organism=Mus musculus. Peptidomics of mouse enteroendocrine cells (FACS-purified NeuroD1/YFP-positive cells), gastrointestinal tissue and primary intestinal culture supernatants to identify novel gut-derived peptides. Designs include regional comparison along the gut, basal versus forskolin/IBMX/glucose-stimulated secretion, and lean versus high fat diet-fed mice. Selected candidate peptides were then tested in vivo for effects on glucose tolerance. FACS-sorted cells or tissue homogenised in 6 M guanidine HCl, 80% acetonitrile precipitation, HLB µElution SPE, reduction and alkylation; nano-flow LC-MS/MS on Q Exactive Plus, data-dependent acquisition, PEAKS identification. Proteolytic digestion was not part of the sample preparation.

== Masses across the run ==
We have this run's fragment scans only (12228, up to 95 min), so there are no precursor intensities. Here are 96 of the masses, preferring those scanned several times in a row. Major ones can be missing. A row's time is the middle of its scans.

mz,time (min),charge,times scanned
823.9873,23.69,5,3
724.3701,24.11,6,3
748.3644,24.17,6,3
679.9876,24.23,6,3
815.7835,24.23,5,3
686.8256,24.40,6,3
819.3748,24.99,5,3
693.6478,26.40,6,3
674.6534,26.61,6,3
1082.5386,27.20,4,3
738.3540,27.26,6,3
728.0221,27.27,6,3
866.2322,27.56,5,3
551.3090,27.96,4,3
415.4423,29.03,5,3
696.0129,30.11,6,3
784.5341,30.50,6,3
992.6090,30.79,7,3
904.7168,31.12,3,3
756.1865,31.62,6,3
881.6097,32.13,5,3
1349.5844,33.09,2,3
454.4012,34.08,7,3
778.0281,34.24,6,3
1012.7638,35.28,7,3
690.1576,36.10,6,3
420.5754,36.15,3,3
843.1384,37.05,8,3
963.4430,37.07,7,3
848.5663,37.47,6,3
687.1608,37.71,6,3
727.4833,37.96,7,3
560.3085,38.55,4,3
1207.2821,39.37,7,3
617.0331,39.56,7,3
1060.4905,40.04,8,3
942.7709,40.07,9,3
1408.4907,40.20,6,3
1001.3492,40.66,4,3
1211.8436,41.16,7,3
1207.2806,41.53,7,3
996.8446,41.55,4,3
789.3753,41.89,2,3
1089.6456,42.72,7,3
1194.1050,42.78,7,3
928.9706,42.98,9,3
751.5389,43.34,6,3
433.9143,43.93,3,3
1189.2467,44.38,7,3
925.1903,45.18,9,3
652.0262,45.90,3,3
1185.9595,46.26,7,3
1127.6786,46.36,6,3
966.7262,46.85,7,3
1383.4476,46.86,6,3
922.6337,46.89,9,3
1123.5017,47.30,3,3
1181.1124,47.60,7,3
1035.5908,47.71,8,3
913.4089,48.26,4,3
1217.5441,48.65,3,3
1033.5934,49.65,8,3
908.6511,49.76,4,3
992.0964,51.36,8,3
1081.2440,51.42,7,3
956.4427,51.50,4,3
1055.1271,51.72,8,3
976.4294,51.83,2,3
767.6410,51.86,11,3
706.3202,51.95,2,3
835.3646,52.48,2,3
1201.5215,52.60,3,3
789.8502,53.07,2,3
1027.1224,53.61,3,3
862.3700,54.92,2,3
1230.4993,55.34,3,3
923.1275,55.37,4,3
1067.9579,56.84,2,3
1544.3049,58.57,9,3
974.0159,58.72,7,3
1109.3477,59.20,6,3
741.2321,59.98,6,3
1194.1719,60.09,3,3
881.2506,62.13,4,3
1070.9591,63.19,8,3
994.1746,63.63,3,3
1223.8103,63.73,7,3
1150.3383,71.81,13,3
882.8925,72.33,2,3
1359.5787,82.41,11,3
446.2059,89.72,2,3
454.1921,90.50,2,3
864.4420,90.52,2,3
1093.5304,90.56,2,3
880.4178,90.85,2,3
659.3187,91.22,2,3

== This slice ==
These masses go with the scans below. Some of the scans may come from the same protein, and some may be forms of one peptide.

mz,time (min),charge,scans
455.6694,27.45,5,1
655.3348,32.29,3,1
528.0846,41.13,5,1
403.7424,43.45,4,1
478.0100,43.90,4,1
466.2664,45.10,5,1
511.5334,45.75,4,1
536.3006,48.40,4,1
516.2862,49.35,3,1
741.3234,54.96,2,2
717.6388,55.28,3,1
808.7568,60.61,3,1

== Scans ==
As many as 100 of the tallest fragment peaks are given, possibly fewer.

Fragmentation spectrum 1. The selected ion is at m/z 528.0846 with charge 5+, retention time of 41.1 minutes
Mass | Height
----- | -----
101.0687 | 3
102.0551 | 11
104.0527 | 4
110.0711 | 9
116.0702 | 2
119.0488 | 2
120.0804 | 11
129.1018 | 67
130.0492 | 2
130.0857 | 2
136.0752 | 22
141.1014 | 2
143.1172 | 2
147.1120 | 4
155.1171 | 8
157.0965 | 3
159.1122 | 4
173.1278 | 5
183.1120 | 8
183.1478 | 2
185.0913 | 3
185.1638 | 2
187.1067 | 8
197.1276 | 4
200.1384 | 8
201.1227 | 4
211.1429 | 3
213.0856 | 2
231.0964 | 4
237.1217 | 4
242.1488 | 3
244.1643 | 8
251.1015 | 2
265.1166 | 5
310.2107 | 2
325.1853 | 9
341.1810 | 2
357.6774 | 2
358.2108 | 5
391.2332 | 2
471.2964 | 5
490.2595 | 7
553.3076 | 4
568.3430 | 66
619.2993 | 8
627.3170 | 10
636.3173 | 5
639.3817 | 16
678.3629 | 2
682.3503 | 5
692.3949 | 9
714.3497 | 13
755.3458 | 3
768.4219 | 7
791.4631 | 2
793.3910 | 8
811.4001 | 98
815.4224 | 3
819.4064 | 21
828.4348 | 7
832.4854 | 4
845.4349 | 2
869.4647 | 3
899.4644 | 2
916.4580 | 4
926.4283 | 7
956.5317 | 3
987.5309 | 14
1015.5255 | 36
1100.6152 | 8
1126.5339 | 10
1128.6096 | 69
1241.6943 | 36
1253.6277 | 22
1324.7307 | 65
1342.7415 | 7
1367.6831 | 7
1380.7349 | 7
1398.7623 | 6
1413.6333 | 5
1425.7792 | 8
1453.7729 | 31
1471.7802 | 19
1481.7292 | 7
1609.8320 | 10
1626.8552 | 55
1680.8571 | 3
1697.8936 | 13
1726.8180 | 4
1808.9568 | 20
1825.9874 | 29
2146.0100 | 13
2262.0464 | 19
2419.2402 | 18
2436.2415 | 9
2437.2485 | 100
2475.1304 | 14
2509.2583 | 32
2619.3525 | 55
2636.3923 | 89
Proposed peptide: KAPSGRMSVLKNLQSLDPSHRISD
ID confidence: 99%
Assignments: M immonium (104.05); H immonium (110.07); b2-NH3+ (183.11); b2+ (200.14); y4-NH3++ (237.12); y6++ (357.68); y4+ (490.26); y5+ (627.32); PSHRIS internal (678.36); y6+ (714.35); b21+++ (768.42); y7-H2O+ (793.39); y7+ (811.40); b8+ (815.42); y8+ (926.43); y10+ (1126.53); y12+ (1367.68); y13+ (1481.73); y14+ (1609.83); b17-NH3+ (1808.96); b17+ (1825.99); y22-H2O+ (2419.24); y22+ (2437.25); p+ (2636.39)
Further peaks fit a co-eluting peptide: RVAPEEHPVLLTEAPLNPK (4+), giving y1+ (147.11); y2+ (244.16); b5+ (553.31); y5+ (568.34); y6+ (639.38); b6+ (682.35); b7+ (819.41); y8+ (869.46); b8+ (916.46); b9+ (1015.53); b10+ (1128.61); b11+ (1241.69); b12+ (1342.74); b13+ (1471.78)

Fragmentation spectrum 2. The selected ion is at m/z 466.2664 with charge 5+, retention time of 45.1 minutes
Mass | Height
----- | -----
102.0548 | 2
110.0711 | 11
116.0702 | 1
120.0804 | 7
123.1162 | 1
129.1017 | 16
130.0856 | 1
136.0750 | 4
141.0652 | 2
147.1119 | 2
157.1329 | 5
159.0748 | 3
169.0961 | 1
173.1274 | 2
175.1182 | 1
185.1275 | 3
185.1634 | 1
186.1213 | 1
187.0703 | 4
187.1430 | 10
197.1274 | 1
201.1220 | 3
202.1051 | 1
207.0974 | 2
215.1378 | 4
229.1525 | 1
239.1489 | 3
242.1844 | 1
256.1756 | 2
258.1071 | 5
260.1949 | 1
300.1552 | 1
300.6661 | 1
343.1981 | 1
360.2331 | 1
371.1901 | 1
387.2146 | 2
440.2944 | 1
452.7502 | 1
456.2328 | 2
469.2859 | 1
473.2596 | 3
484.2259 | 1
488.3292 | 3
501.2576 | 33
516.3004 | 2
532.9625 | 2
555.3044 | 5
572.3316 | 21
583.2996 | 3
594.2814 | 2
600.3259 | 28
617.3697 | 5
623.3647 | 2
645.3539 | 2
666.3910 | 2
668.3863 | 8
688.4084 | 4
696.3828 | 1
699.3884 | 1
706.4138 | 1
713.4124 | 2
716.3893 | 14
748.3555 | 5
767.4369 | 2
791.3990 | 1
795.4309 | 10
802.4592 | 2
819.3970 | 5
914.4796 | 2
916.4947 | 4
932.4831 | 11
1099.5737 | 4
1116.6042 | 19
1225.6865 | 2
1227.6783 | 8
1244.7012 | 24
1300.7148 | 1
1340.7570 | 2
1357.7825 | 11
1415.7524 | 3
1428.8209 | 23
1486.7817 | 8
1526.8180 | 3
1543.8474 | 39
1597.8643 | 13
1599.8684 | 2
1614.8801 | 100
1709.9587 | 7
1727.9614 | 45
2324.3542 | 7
Proposed peptide: VRMNVLADALKSINNAEKRGK
ID confidence: 99%
Assignments: E immonium (102.05); b2-NH3++ (120.08); y1-H2O+ (129.10); y1-NH3+ (130.09); y1+ (147.11); LA-CO internal (157.13); AD-CO internal (159.07); SI-CO internal (173.13); LA internal (185.13); y2-H2O+ (186.12); AD internal (187.07); SI internal (201.12); b2-NH3+ (239.15); LK internal (242.18); b2+ (256.18); ADA internal (258.11); LAD internal (300.16); b5++ (300.67); y3+ (360.23); LADA internal (371.19); b3+ (387.21); a4+ (473.26); b4-NH3+ (484.23); y4+ (488.33); b4+ (501.26); a5+ (572.33); b5-NH3+ (583.30); b5+ (600.33); y5+ (617.37); y6+ (688.41); b6-NH3+ (696.38); b6+ (713.41); y8+ (916.49); y10-NH3+ (1099.57); y10+ (1116.60); y11-NH3+ (1227.68); y11+ (1244.70); y12-NH3+ (1340.76); y12+ (1357.78); y13+ (1428.82); y14-NH3+ (1526.82); y14+ (1543.85); y15-NH3+ (1597.86); y15+ (1614.88); y16-H2O+ (1709.96); y16+ (1727.96)

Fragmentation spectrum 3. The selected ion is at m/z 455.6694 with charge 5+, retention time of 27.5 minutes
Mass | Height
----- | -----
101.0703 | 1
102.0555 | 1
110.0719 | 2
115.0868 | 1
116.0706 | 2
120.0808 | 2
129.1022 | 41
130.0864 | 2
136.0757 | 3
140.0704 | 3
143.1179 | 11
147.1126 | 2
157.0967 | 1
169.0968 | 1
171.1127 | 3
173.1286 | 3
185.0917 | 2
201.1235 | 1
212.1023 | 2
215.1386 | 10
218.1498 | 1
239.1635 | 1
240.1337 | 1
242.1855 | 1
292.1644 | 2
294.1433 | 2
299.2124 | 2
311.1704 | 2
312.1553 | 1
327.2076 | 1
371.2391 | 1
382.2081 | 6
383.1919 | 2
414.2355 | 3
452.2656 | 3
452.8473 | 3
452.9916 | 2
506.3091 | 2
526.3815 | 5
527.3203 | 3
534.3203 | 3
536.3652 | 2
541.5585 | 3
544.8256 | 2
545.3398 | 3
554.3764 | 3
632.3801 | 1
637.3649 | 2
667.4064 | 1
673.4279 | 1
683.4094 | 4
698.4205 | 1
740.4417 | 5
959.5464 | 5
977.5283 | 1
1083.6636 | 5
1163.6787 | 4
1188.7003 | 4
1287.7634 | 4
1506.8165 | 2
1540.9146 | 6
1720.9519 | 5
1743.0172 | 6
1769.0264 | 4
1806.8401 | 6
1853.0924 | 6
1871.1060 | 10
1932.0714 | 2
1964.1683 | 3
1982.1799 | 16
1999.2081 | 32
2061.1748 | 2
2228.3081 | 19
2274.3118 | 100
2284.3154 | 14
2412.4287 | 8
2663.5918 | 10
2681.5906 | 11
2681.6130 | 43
Proposed peptide: AVRKVADSKKLESKLDYKPV
ID confidence: 90%
Assignments: E immonium (102.06); Y immonium (136.08); a2+ (143.12); b2+ (171.11); y2+ (215.14); b8++ (414.24); p-NH3^5 (452.27); a5+ (526.38); b5-H2O+ (536.37); b5+ (554.38); b7+ (740.44); b10+ (1083.66); b14+ (1540.91); y15+ (1720.95); b16+ (1769.03); b17+ (1932.07); p+ (2274.31)

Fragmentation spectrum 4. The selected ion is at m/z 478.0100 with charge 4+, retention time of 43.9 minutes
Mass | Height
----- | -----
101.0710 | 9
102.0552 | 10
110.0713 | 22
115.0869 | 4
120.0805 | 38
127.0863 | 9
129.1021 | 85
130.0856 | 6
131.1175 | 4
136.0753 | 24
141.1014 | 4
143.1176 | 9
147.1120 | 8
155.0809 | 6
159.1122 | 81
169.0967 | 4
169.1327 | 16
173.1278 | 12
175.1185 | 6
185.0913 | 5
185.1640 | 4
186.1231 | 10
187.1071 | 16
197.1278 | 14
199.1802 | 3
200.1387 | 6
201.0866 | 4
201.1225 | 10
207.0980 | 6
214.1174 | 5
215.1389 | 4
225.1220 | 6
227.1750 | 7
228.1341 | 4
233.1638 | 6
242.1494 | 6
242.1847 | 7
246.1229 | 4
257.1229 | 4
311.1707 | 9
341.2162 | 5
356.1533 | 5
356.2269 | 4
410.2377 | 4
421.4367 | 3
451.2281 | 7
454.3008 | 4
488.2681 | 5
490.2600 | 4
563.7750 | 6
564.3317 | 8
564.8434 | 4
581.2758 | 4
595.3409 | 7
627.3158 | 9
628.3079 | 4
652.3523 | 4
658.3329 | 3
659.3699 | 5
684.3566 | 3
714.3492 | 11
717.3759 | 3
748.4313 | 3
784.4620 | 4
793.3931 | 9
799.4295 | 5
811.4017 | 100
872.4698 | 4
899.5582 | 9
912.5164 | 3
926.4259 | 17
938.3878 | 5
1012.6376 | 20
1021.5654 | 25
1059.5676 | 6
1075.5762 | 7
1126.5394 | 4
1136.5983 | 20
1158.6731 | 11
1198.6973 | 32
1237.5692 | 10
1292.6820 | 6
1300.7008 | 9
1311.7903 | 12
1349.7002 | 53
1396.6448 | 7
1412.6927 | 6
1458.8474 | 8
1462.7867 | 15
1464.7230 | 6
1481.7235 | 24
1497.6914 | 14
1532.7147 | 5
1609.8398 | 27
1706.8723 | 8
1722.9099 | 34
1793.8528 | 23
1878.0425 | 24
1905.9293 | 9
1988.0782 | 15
Against scan 1, this peptide measures about 727.38 Da lighter. Recurring here: scan 1's y4+, y5+, y6+, y7+, y8+, y10+, y13+ and y14+.
Proposed peptide: SVLKNLQSLDPSHRISD
ID confidence: 99%
Assignments: Q immonium (101.07); H immonium (110.07); a2+ (159.11); b2-H2O+ (169.10); b2+ (187.11); LKN internal (356.23); y4+ (490.26); y10++ (563.78); y5+ (627.32); y12++ (684.36); y6+ (714.35); y7-H2O+ (793.39); y7+ (811.40); y8+ (926.43); y10+ (1126.54); y11-NH3+ (1237.57); y13+ (1481.72); y14+ (1609.84); y15+ (1722.91)

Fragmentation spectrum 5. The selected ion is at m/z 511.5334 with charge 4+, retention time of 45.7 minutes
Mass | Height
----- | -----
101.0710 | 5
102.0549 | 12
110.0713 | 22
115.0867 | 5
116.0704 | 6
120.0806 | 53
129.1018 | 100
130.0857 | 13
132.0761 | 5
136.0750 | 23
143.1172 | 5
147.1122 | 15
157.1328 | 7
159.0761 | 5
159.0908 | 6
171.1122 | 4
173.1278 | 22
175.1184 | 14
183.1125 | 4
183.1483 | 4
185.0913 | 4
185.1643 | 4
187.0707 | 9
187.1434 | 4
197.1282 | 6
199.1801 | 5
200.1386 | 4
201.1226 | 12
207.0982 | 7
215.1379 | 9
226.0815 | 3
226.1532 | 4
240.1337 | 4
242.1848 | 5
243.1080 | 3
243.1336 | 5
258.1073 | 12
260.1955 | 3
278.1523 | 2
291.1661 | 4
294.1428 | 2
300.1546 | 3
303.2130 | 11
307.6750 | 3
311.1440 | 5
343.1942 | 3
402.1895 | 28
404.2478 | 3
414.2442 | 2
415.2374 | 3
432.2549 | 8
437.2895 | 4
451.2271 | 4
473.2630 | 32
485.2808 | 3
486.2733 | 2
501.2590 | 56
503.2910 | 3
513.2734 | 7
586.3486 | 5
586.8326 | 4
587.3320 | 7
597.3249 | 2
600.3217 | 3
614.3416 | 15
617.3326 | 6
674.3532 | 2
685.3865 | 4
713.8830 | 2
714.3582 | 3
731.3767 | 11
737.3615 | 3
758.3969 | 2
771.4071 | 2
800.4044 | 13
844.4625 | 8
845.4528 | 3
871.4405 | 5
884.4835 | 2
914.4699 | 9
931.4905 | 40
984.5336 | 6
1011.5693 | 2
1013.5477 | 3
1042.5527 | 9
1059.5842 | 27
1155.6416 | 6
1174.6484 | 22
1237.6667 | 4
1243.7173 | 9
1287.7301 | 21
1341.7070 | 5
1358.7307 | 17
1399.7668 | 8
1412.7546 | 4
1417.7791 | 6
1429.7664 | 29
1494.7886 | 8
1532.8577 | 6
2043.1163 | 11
Proposed peptide: RMNVLADALKSINNAEKR
ID confidence: 99%
Assignments: E immonium (102.05); y1+ (175.12); ADA internal (258.11); LAD internal (300.15); y2+ (303.21); b5++ (307.68); b6++ (343.19); b3+ (402.19); y3-H2O+ (414.24); y11+++ (415.24); y3+ (432.25); a4+ (473.26); y4-H2O+ (485.28); b4+ (501.26); y4+ (503.29); a5+ (586.35); y10++ (586.83); b11++ (600.32); b5+ (614.34); y5+ (617.33); b6+ (685.39); b13++ (713.88); y6-NH3+ (714.36); y6+ (731.38); b7+ (800.40); y7+ (844.46); b8+ (871.44); y8-NH3+ (914.47); y8+ (931.49); b9+ (984.53); y9-NH3+ (1042.55); y9+ (1059.58); y10-NH3+ (1155.64); y11+ (1243.72); y12-NH3+ (1341.71); y12+ (1358.73); y13-NH3+ (1412.75); y13+ (1429.77)

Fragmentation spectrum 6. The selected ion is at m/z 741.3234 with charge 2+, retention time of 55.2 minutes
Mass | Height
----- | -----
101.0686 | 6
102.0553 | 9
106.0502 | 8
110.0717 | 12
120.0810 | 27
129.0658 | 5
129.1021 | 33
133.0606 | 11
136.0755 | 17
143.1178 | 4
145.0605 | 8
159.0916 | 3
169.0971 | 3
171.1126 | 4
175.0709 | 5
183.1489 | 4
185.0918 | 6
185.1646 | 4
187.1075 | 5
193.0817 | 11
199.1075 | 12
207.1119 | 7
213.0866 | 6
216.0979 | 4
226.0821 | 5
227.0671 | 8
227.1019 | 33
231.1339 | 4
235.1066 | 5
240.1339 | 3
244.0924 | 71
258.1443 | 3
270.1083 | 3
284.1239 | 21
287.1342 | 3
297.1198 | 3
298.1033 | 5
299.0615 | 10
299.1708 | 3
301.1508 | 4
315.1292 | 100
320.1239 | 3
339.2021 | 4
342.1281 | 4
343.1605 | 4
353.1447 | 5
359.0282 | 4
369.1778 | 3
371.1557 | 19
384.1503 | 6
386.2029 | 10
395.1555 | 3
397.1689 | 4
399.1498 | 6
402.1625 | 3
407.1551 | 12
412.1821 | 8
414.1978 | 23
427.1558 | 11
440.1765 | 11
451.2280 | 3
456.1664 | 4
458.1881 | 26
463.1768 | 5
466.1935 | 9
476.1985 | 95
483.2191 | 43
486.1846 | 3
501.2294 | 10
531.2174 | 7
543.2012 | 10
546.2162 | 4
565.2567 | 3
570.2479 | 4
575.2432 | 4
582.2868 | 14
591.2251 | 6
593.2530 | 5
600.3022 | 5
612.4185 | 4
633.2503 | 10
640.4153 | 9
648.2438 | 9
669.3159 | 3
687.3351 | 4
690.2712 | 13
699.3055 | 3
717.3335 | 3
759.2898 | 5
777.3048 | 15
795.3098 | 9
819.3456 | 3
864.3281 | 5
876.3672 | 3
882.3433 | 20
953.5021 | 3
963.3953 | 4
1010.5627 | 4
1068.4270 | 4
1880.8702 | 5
Proposed peptide: DQAVSVSFGDPEGSS
ID confidence: 99%
Assignments: E immonium (102.06); y1+ (106.05); F immonium (120.08); AV-CO internal (143.12); GS internal (145.06); VS-H2O internal (169.10); AV internal (171.11); y2-H2O+ (175.07); DP-CO internal (185.09); VS internal (187.11); y2+ (193.08); PE-CO internal (199.11); SF-CO internal (207.11); DP internal (213.09); a2+ (216.10); b2-H2O+ (226.08); b2-NH3+ (227.07); PE internal (227.10); SF internal (235.11); AVS-H2O internal (240.13); b2+ (244.09); AVS internal (258.14); GDP internal (270.11); PEG internal (284.12); a3+ (287.13); b3-H2O+ (297.12); b3-NH3+ (298.10); QAV internal (299.17); b3+ (315.13); FGD internal (320.12); DPE internal (342.13); PEGS internal (371.16); a4+ (386.20); b4-NH3+ (397.17); GDPE internal (399.15); SFGD internal (407.16); b4+ (414.20); y5-H2O+ (458.19); y5+ (476.20); b5-H2O+ (483.22); b5+ (501.23); b6-H2O+ (582.29); y6+ (591.23); b6+ (600.30); y7+ (648.24); b7-H2O+ (669.32); b7+ (687.34); y8-H2O+ (777.30); y8+ (795.31); y9-H2O+ (864.33); y9+ (882.34); y10-H2O+ (963.40)

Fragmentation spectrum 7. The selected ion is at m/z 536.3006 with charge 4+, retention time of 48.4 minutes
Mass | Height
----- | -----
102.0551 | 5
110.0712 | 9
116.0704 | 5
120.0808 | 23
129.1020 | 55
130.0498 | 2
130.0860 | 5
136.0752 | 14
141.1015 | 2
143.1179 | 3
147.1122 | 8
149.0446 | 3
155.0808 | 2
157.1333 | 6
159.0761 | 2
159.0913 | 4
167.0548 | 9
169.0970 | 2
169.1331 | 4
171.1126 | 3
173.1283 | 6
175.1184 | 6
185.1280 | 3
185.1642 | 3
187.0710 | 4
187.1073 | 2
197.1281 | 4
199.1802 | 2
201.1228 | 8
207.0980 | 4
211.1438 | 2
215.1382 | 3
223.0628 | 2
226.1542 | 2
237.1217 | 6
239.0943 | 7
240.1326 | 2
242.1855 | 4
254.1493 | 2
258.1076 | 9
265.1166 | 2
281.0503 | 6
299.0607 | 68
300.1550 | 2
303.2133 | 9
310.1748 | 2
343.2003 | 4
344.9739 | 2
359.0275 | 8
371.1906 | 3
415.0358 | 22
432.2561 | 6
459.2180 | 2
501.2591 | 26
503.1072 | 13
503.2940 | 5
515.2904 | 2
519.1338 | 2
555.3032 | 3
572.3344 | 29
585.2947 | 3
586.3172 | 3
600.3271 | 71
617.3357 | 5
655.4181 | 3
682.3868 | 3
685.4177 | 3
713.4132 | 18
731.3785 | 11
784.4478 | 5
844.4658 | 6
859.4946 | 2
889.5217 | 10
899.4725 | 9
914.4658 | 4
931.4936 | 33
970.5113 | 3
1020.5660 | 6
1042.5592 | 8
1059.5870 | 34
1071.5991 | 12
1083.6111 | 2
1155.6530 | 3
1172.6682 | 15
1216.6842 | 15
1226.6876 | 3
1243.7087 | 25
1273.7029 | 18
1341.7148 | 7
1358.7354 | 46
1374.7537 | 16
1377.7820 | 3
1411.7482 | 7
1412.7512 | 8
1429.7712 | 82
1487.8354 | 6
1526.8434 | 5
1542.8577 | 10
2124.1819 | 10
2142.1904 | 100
Relative to scan 5, the neutral mass is about 99.07 Da heavier. The peaks in common include scan 5's y5+, y6+, y7+, y8+, y9+, y11+, y12+ and y13+. Moved by the same mass: scan 5's b3+ to 501.26 (b4+ here), b4+ to 600.33 (b5+ here), b5+ to 713.41 (b6+ here), b6+ to 784.45 (b7+ here), b7+ to 899.47 (b8+ here).
Proposed peptide: VRMNVLADALKSINNAEKR
ID confidence: 99%
Assignments: E immonium (102.06); b2-NH3++ (120.08); LA-CO internal (157.13); AD-CO internal (159.08); SI-CO internal (173.13); y1+ (175.12); LA internal (185.13); AD internal (187.07); SI internal (201.12); LK internal (242.19); ADA internal (258.11); LAD internal (300.16); y2+ (303.21); LADA internal (371.19); y3+ (432.26); b4+ (501.26); y4+ (503.29); a5+ (572.33); b5+ (600.33); y5+ (617.34); a6+ (685.42); b6+ (713.41); y6+ (731.38); b7+ (784.45); y7+ (844.47); b8+ (899.47); y8-NH3+ (914.47); y8+ (931.49); b9+ (970.51); y9-NH3+ (1042.56); y9+ (1059.59); p++ (1071.60); y10-NH3+ (1155.65); y10+ (1172.67); y11-NH3+ (1226.69); y11+ (1243.71); y12-NH3+ (1341.71); y12+ (1358.74); y13-NH3+ (1412.75); y13+ (1429.77); y14+ (1542.86)

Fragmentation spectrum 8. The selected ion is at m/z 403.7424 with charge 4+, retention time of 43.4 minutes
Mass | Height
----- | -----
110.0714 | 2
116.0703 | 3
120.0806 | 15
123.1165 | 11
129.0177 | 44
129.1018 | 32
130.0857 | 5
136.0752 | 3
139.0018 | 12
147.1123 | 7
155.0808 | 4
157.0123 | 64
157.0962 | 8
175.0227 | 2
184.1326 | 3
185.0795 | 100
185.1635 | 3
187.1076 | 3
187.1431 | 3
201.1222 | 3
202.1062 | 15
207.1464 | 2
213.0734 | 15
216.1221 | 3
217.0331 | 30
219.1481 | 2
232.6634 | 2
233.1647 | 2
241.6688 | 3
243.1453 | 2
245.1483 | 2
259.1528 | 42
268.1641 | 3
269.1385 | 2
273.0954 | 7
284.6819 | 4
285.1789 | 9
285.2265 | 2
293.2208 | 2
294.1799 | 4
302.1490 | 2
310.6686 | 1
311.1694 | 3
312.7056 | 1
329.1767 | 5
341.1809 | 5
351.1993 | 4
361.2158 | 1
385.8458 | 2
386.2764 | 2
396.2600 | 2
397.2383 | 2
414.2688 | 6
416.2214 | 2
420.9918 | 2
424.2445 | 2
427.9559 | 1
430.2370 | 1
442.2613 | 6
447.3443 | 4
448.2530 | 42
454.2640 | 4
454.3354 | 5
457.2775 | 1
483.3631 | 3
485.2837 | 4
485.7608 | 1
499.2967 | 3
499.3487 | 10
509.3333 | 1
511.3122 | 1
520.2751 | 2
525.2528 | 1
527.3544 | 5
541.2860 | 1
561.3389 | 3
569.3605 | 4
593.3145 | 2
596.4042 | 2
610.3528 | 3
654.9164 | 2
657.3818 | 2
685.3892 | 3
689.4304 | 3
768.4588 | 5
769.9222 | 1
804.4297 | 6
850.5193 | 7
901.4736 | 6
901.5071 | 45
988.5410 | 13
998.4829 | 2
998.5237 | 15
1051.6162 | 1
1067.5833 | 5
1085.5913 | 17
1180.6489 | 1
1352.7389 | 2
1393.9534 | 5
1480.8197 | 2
Proposed peptide: LKATLPSPDKLPGFK
ID confidence: 99%
Assignments: F immonium (120.08); y1-H2O+ (129.10); y1-NH3+ (130.09); y1+ (147.11); LPG internal (268.16); a3+ (285.23); y2+ (294.18); PGF internal (302.15); b6++ (312.71); PDK internal (341.18); y3+ (351.20); a4+ (386.28); b4-H2O+ (396.26); b4-NH3+ (397.24); b4+ (414.27); y4+ (448.25); PDKL internal (454.26); b5+ (527.35); y5+ (561.34); y6+ (689.43); y8+ (901.51); y9+ (988.54); b10+ (1051.62); y10-H2O+ (1067.58); y10+ (1085.59); y13-H2O+ (1352.74)

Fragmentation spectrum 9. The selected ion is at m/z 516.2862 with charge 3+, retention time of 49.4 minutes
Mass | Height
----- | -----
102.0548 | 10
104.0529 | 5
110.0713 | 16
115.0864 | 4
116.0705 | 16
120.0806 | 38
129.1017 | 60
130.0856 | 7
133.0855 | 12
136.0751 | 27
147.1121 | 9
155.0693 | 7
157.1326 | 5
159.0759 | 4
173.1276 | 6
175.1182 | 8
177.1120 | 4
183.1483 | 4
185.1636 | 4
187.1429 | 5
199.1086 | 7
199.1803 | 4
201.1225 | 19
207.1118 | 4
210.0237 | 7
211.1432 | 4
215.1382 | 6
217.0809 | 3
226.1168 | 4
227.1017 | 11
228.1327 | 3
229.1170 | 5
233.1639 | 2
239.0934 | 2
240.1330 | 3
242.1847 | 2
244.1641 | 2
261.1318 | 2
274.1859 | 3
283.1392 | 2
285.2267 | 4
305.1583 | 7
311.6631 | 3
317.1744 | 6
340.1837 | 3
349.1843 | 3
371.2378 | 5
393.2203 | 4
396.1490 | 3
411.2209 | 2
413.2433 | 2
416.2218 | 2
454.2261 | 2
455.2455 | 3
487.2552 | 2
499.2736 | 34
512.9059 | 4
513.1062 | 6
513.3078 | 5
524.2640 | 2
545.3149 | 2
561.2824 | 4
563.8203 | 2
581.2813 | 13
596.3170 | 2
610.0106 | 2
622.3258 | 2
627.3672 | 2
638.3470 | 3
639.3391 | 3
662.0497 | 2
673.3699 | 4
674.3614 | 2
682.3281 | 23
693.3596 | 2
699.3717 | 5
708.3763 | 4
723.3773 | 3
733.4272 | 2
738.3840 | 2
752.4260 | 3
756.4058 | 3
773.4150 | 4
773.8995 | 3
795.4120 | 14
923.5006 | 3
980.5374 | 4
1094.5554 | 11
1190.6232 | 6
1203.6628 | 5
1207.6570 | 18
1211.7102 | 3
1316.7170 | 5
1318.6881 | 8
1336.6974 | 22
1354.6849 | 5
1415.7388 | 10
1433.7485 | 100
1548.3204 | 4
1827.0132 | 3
Proposed peptide: IPELNGKLTGMAFR
ID confidence: 99%
Assignments: E immonium (102.05); M immonium (104.05); F immonium (120.08); y1+ (175.12); a2+ (183.15); b2+ (211.14); y2-NH3+ (305.16); b3+ (340.18); y3+ (393.22); PELN internal (454.23); y4+ (524.26); y5+ (581.28); PELNGK internal (639.34); y6+ (682.33); y13-H2O++ (708.38); b7+ (752.43); y7+ (795.41); y8+ (923.50); y9+ (980.54); y10+ (1094.56); y11-NH3+ (1190.62); y11+ (1207.66); y12-H2O+ (1318.69); y12+ (1336.70); y13-H2O+ (1415.74); y13+ (1433.75)

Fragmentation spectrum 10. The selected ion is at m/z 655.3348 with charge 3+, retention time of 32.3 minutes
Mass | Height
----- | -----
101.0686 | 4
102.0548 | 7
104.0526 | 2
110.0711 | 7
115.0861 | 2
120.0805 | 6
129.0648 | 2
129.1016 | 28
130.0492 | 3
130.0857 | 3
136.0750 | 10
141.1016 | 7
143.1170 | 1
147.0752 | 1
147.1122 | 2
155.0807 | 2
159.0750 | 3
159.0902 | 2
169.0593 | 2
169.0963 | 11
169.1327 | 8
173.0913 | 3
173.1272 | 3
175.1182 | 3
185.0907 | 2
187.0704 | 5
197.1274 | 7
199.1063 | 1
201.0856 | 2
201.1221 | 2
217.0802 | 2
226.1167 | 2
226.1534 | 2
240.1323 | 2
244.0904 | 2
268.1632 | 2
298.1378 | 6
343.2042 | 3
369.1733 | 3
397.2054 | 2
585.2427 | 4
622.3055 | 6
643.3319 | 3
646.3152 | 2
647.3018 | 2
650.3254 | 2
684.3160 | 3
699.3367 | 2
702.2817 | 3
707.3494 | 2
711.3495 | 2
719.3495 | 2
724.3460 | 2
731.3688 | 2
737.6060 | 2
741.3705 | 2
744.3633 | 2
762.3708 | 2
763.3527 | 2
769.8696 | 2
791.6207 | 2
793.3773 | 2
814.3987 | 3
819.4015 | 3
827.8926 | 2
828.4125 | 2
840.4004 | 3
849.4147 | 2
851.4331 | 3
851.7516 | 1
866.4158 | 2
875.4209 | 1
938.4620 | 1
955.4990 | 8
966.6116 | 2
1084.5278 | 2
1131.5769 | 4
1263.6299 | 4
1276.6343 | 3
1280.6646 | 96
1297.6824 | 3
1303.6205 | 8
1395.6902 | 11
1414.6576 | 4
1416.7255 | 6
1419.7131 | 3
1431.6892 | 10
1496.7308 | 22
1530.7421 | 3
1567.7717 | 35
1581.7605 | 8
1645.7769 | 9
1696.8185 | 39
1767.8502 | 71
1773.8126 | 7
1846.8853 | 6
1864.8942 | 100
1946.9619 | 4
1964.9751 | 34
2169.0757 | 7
Proposed peptide: VPAEATDPVEQRAQEAPR
ID confidence: 99%
Assignments: Q immonium (101.07); E immonium (102.05); PA-CO internal (141.10); AT-H2O internal (155.08); PA internal (169.10); a2+ (169.13); AT internal (173.09); y1+ (175.12); b2+ (197.13); AE internal (201.09); TD internal (217.08); b3+ (268.16); PAE internal (298.14); y3+ (343.20); PAEA internal (369.17); b4+ (397.21); y17+++ (622.31); b7+ (684.32); b8-H2O+ (763.35); y15-NH3++ (840.40); y16-H2O++ (875.42); y8-NH3+ (938.46); y8+ (955.50); y11-NH3+ (1263.63); y11+ (1280.66); y12+ (1395.69); y13+ (1496.73); y14+ (1567.77); y15+ (1696.82); y16+ (1767.85); y17-H2O+ (1846.89); y17+ (1864.89)

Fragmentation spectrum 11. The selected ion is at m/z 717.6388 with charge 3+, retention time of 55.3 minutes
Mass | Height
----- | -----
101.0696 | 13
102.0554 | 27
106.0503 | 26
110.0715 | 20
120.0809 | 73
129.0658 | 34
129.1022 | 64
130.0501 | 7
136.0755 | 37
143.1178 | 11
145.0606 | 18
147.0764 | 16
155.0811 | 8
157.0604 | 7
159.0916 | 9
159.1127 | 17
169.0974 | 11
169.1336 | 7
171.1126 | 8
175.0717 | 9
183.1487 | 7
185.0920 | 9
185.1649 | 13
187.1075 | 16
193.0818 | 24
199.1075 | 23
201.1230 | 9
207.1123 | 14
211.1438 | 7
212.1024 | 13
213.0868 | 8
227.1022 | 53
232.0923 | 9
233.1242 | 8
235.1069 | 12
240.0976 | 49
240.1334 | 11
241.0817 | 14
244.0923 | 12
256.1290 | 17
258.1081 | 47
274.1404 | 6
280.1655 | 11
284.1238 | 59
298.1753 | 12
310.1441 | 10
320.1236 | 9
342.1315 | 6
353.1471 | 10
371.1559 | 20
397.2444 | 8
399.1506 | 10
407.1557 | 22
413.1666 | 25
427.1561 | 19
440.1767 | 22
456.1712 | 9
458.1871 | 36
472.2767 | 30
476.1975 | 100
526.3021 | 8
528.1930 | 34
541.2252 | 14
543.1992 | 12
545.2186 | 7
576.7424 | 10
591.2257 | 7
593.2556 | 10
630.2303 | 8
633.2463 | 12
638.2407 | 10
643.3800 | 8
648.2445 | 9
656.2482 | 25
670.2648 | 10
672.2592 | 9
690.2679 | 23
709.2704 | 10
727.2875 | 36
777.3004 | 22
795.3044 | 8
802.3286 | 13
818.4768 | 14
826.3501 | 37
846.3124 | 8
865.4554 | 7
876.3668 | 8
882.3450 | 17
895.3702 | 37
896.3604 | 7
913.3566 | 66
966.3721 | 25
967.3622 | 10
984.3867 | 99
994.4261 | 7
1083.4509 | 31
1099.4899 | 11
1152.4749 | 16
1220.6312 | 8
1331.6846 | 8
Against scan 6, the neutral mass is about 669.26 Da heavier. The peaks in common include scan 6's y1+, y2+, y5+, y6+, y7+, y8+ and y9+. Moved by the same mass: scan 6's b2+ to 913.36 (b8+ here), b3+ to 984.39 (b9+ here), b4+ to 1083.45 (b10+ here).
Proposed peptide: EQPGEEDQAVSVSFGDPEGSS
ID confidence: 99%
Assignments: Q immonium (101.07); a1+ (102.06); y1+ (106.05); F immonium (120.08); y2-H2O+ (175.07); y2+ (193.08); y3-H2O+ (232.09); b2-H2O+ (240.10); b2-NH3+ (241.08); SVS-H2O internal (256.13); b2+ (258.11); SVS internal (274.14); PGE internal (284.12); FGD internal (320.12); DPE internal (342.13); PEGS internal (371.16); GDPE internal (399.15); SFGD internal (407.16); PGEE internal (413.17); y5-H2O+ (458.19); y5+ (476.20); PGEED internal (528.19); b5+ (541.23); y6+ (591.23); y7-H2O+ (630.23); y7+ (648.24); PGEEDQ internal (656.25); b6+ (670.26); y8-H2O+ (777.30); y8+ (795.30); y9+ (882.35); b8+ (913.36); b9-H2O+ (966.37); b9-NH3+ (967.36); b9+ (984.39); b10+ (1083.45); b11-H2O+ (1152.47)

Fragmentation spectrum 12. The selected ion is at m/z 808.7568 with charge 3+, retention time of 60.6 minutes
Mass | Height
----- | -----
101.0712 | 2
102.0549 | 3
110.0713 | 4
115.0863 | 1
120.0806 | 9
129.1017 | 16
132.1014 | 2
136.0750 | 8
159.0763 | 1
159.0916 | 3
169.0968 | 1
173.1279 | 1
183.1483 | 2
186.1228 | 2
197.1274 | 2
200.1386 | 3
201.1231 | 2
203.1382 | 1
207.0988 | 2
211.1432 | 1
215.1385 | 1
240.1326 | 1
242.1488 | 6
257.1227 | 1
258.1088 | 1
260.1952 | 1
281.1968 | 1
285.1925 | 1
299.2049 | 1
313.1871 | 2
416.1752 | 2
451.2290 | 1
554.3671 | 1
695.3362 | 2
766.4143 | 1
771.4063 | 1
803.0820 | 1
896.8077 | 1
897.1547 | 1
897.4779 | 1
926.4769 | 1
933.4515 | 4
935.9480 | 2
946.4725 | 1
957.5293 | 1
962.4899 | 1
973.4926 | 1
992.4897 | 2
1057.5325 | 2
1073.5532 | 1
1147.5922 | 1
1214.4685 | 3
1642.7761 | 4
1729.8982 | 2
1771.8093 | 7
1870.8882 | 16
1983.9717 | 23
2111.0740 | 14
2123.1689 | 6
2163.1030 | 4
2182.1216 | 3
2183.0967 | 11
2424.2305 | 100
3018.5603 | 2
Proposed peptide: GALAKLVEAIRTNYNDRYDEI
ID confidence: 90%
Assignments: a2+ (101.07); E immonium (102.05); y1+ (132.10); Y immonium (136.08); b3+ (242.15); a4+ (285.19); b4+ (313.19); b6+ (554.37); y5+ (695.34); p-NH3+++ (803.08); y15++ (935.95); y16++ (992.49); b19-H2O++ (1073.55); y13+ (1642.78); b16+ (1729.90); y14+ (1771.81); y15+ (1870.89); y16+ (1983.97); y18+ (2183.10); p+ (2424.23)

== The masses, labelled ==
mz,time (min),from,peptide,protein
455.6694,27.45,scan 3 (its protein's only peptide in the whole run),AVRKVADSKKLESKLDYKPV,Psmc6 (rests on one peptide)
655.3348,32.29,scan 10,VPAEATDPVEQRAQEAPR,Cck
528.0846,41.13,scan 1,KAPSGRMSVLKNLQSLDPSHRISD,Cck
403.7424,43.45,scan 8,LKATLPSPDKLPGFK,Uba1
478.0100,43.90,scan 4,SVLKNLQSLDPSHRISD,Cck
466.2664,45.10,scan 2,VRMNVLADALKSINNAEKRGK,Rps15a
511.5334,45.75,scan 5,RMNVLADALKSINNAEKR,Rps15a
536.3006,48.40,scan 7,VRMNVLADALKSINNAEKR,Rps15a
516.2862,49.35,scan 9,IPELNGKLTGMAFR,Gapdh
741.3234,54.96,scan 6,DQAVSVSFGDPEGSS,Defa9 (or a close relative)
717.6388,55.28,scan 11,EQPGEEDQAVSVSFGDPEGSS,Defa9
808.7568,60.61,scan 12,GALAKLVEAIRTNYNDRYDEI,Rpl7a

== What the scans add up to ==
- Scans 1, 4 and 10: 3 peptides of Cholecystokinin (Cck, P09240). These scans cover residues 24-41 and 71-94 of its 115 residues.
- Scans 2, 5 and 7: 3 peptides of Small ribosomal subunit protein uS8 (Rps15a, P62245). These scans cover residues 2-22 of its 130 residues.
- Scans 6 and 11: 2 peptides of Alpha-defensin 9 (Defa9, P50707). These scans cover residues 33-53 of its 93 residues. 1 of the peptides could also come from a close relative.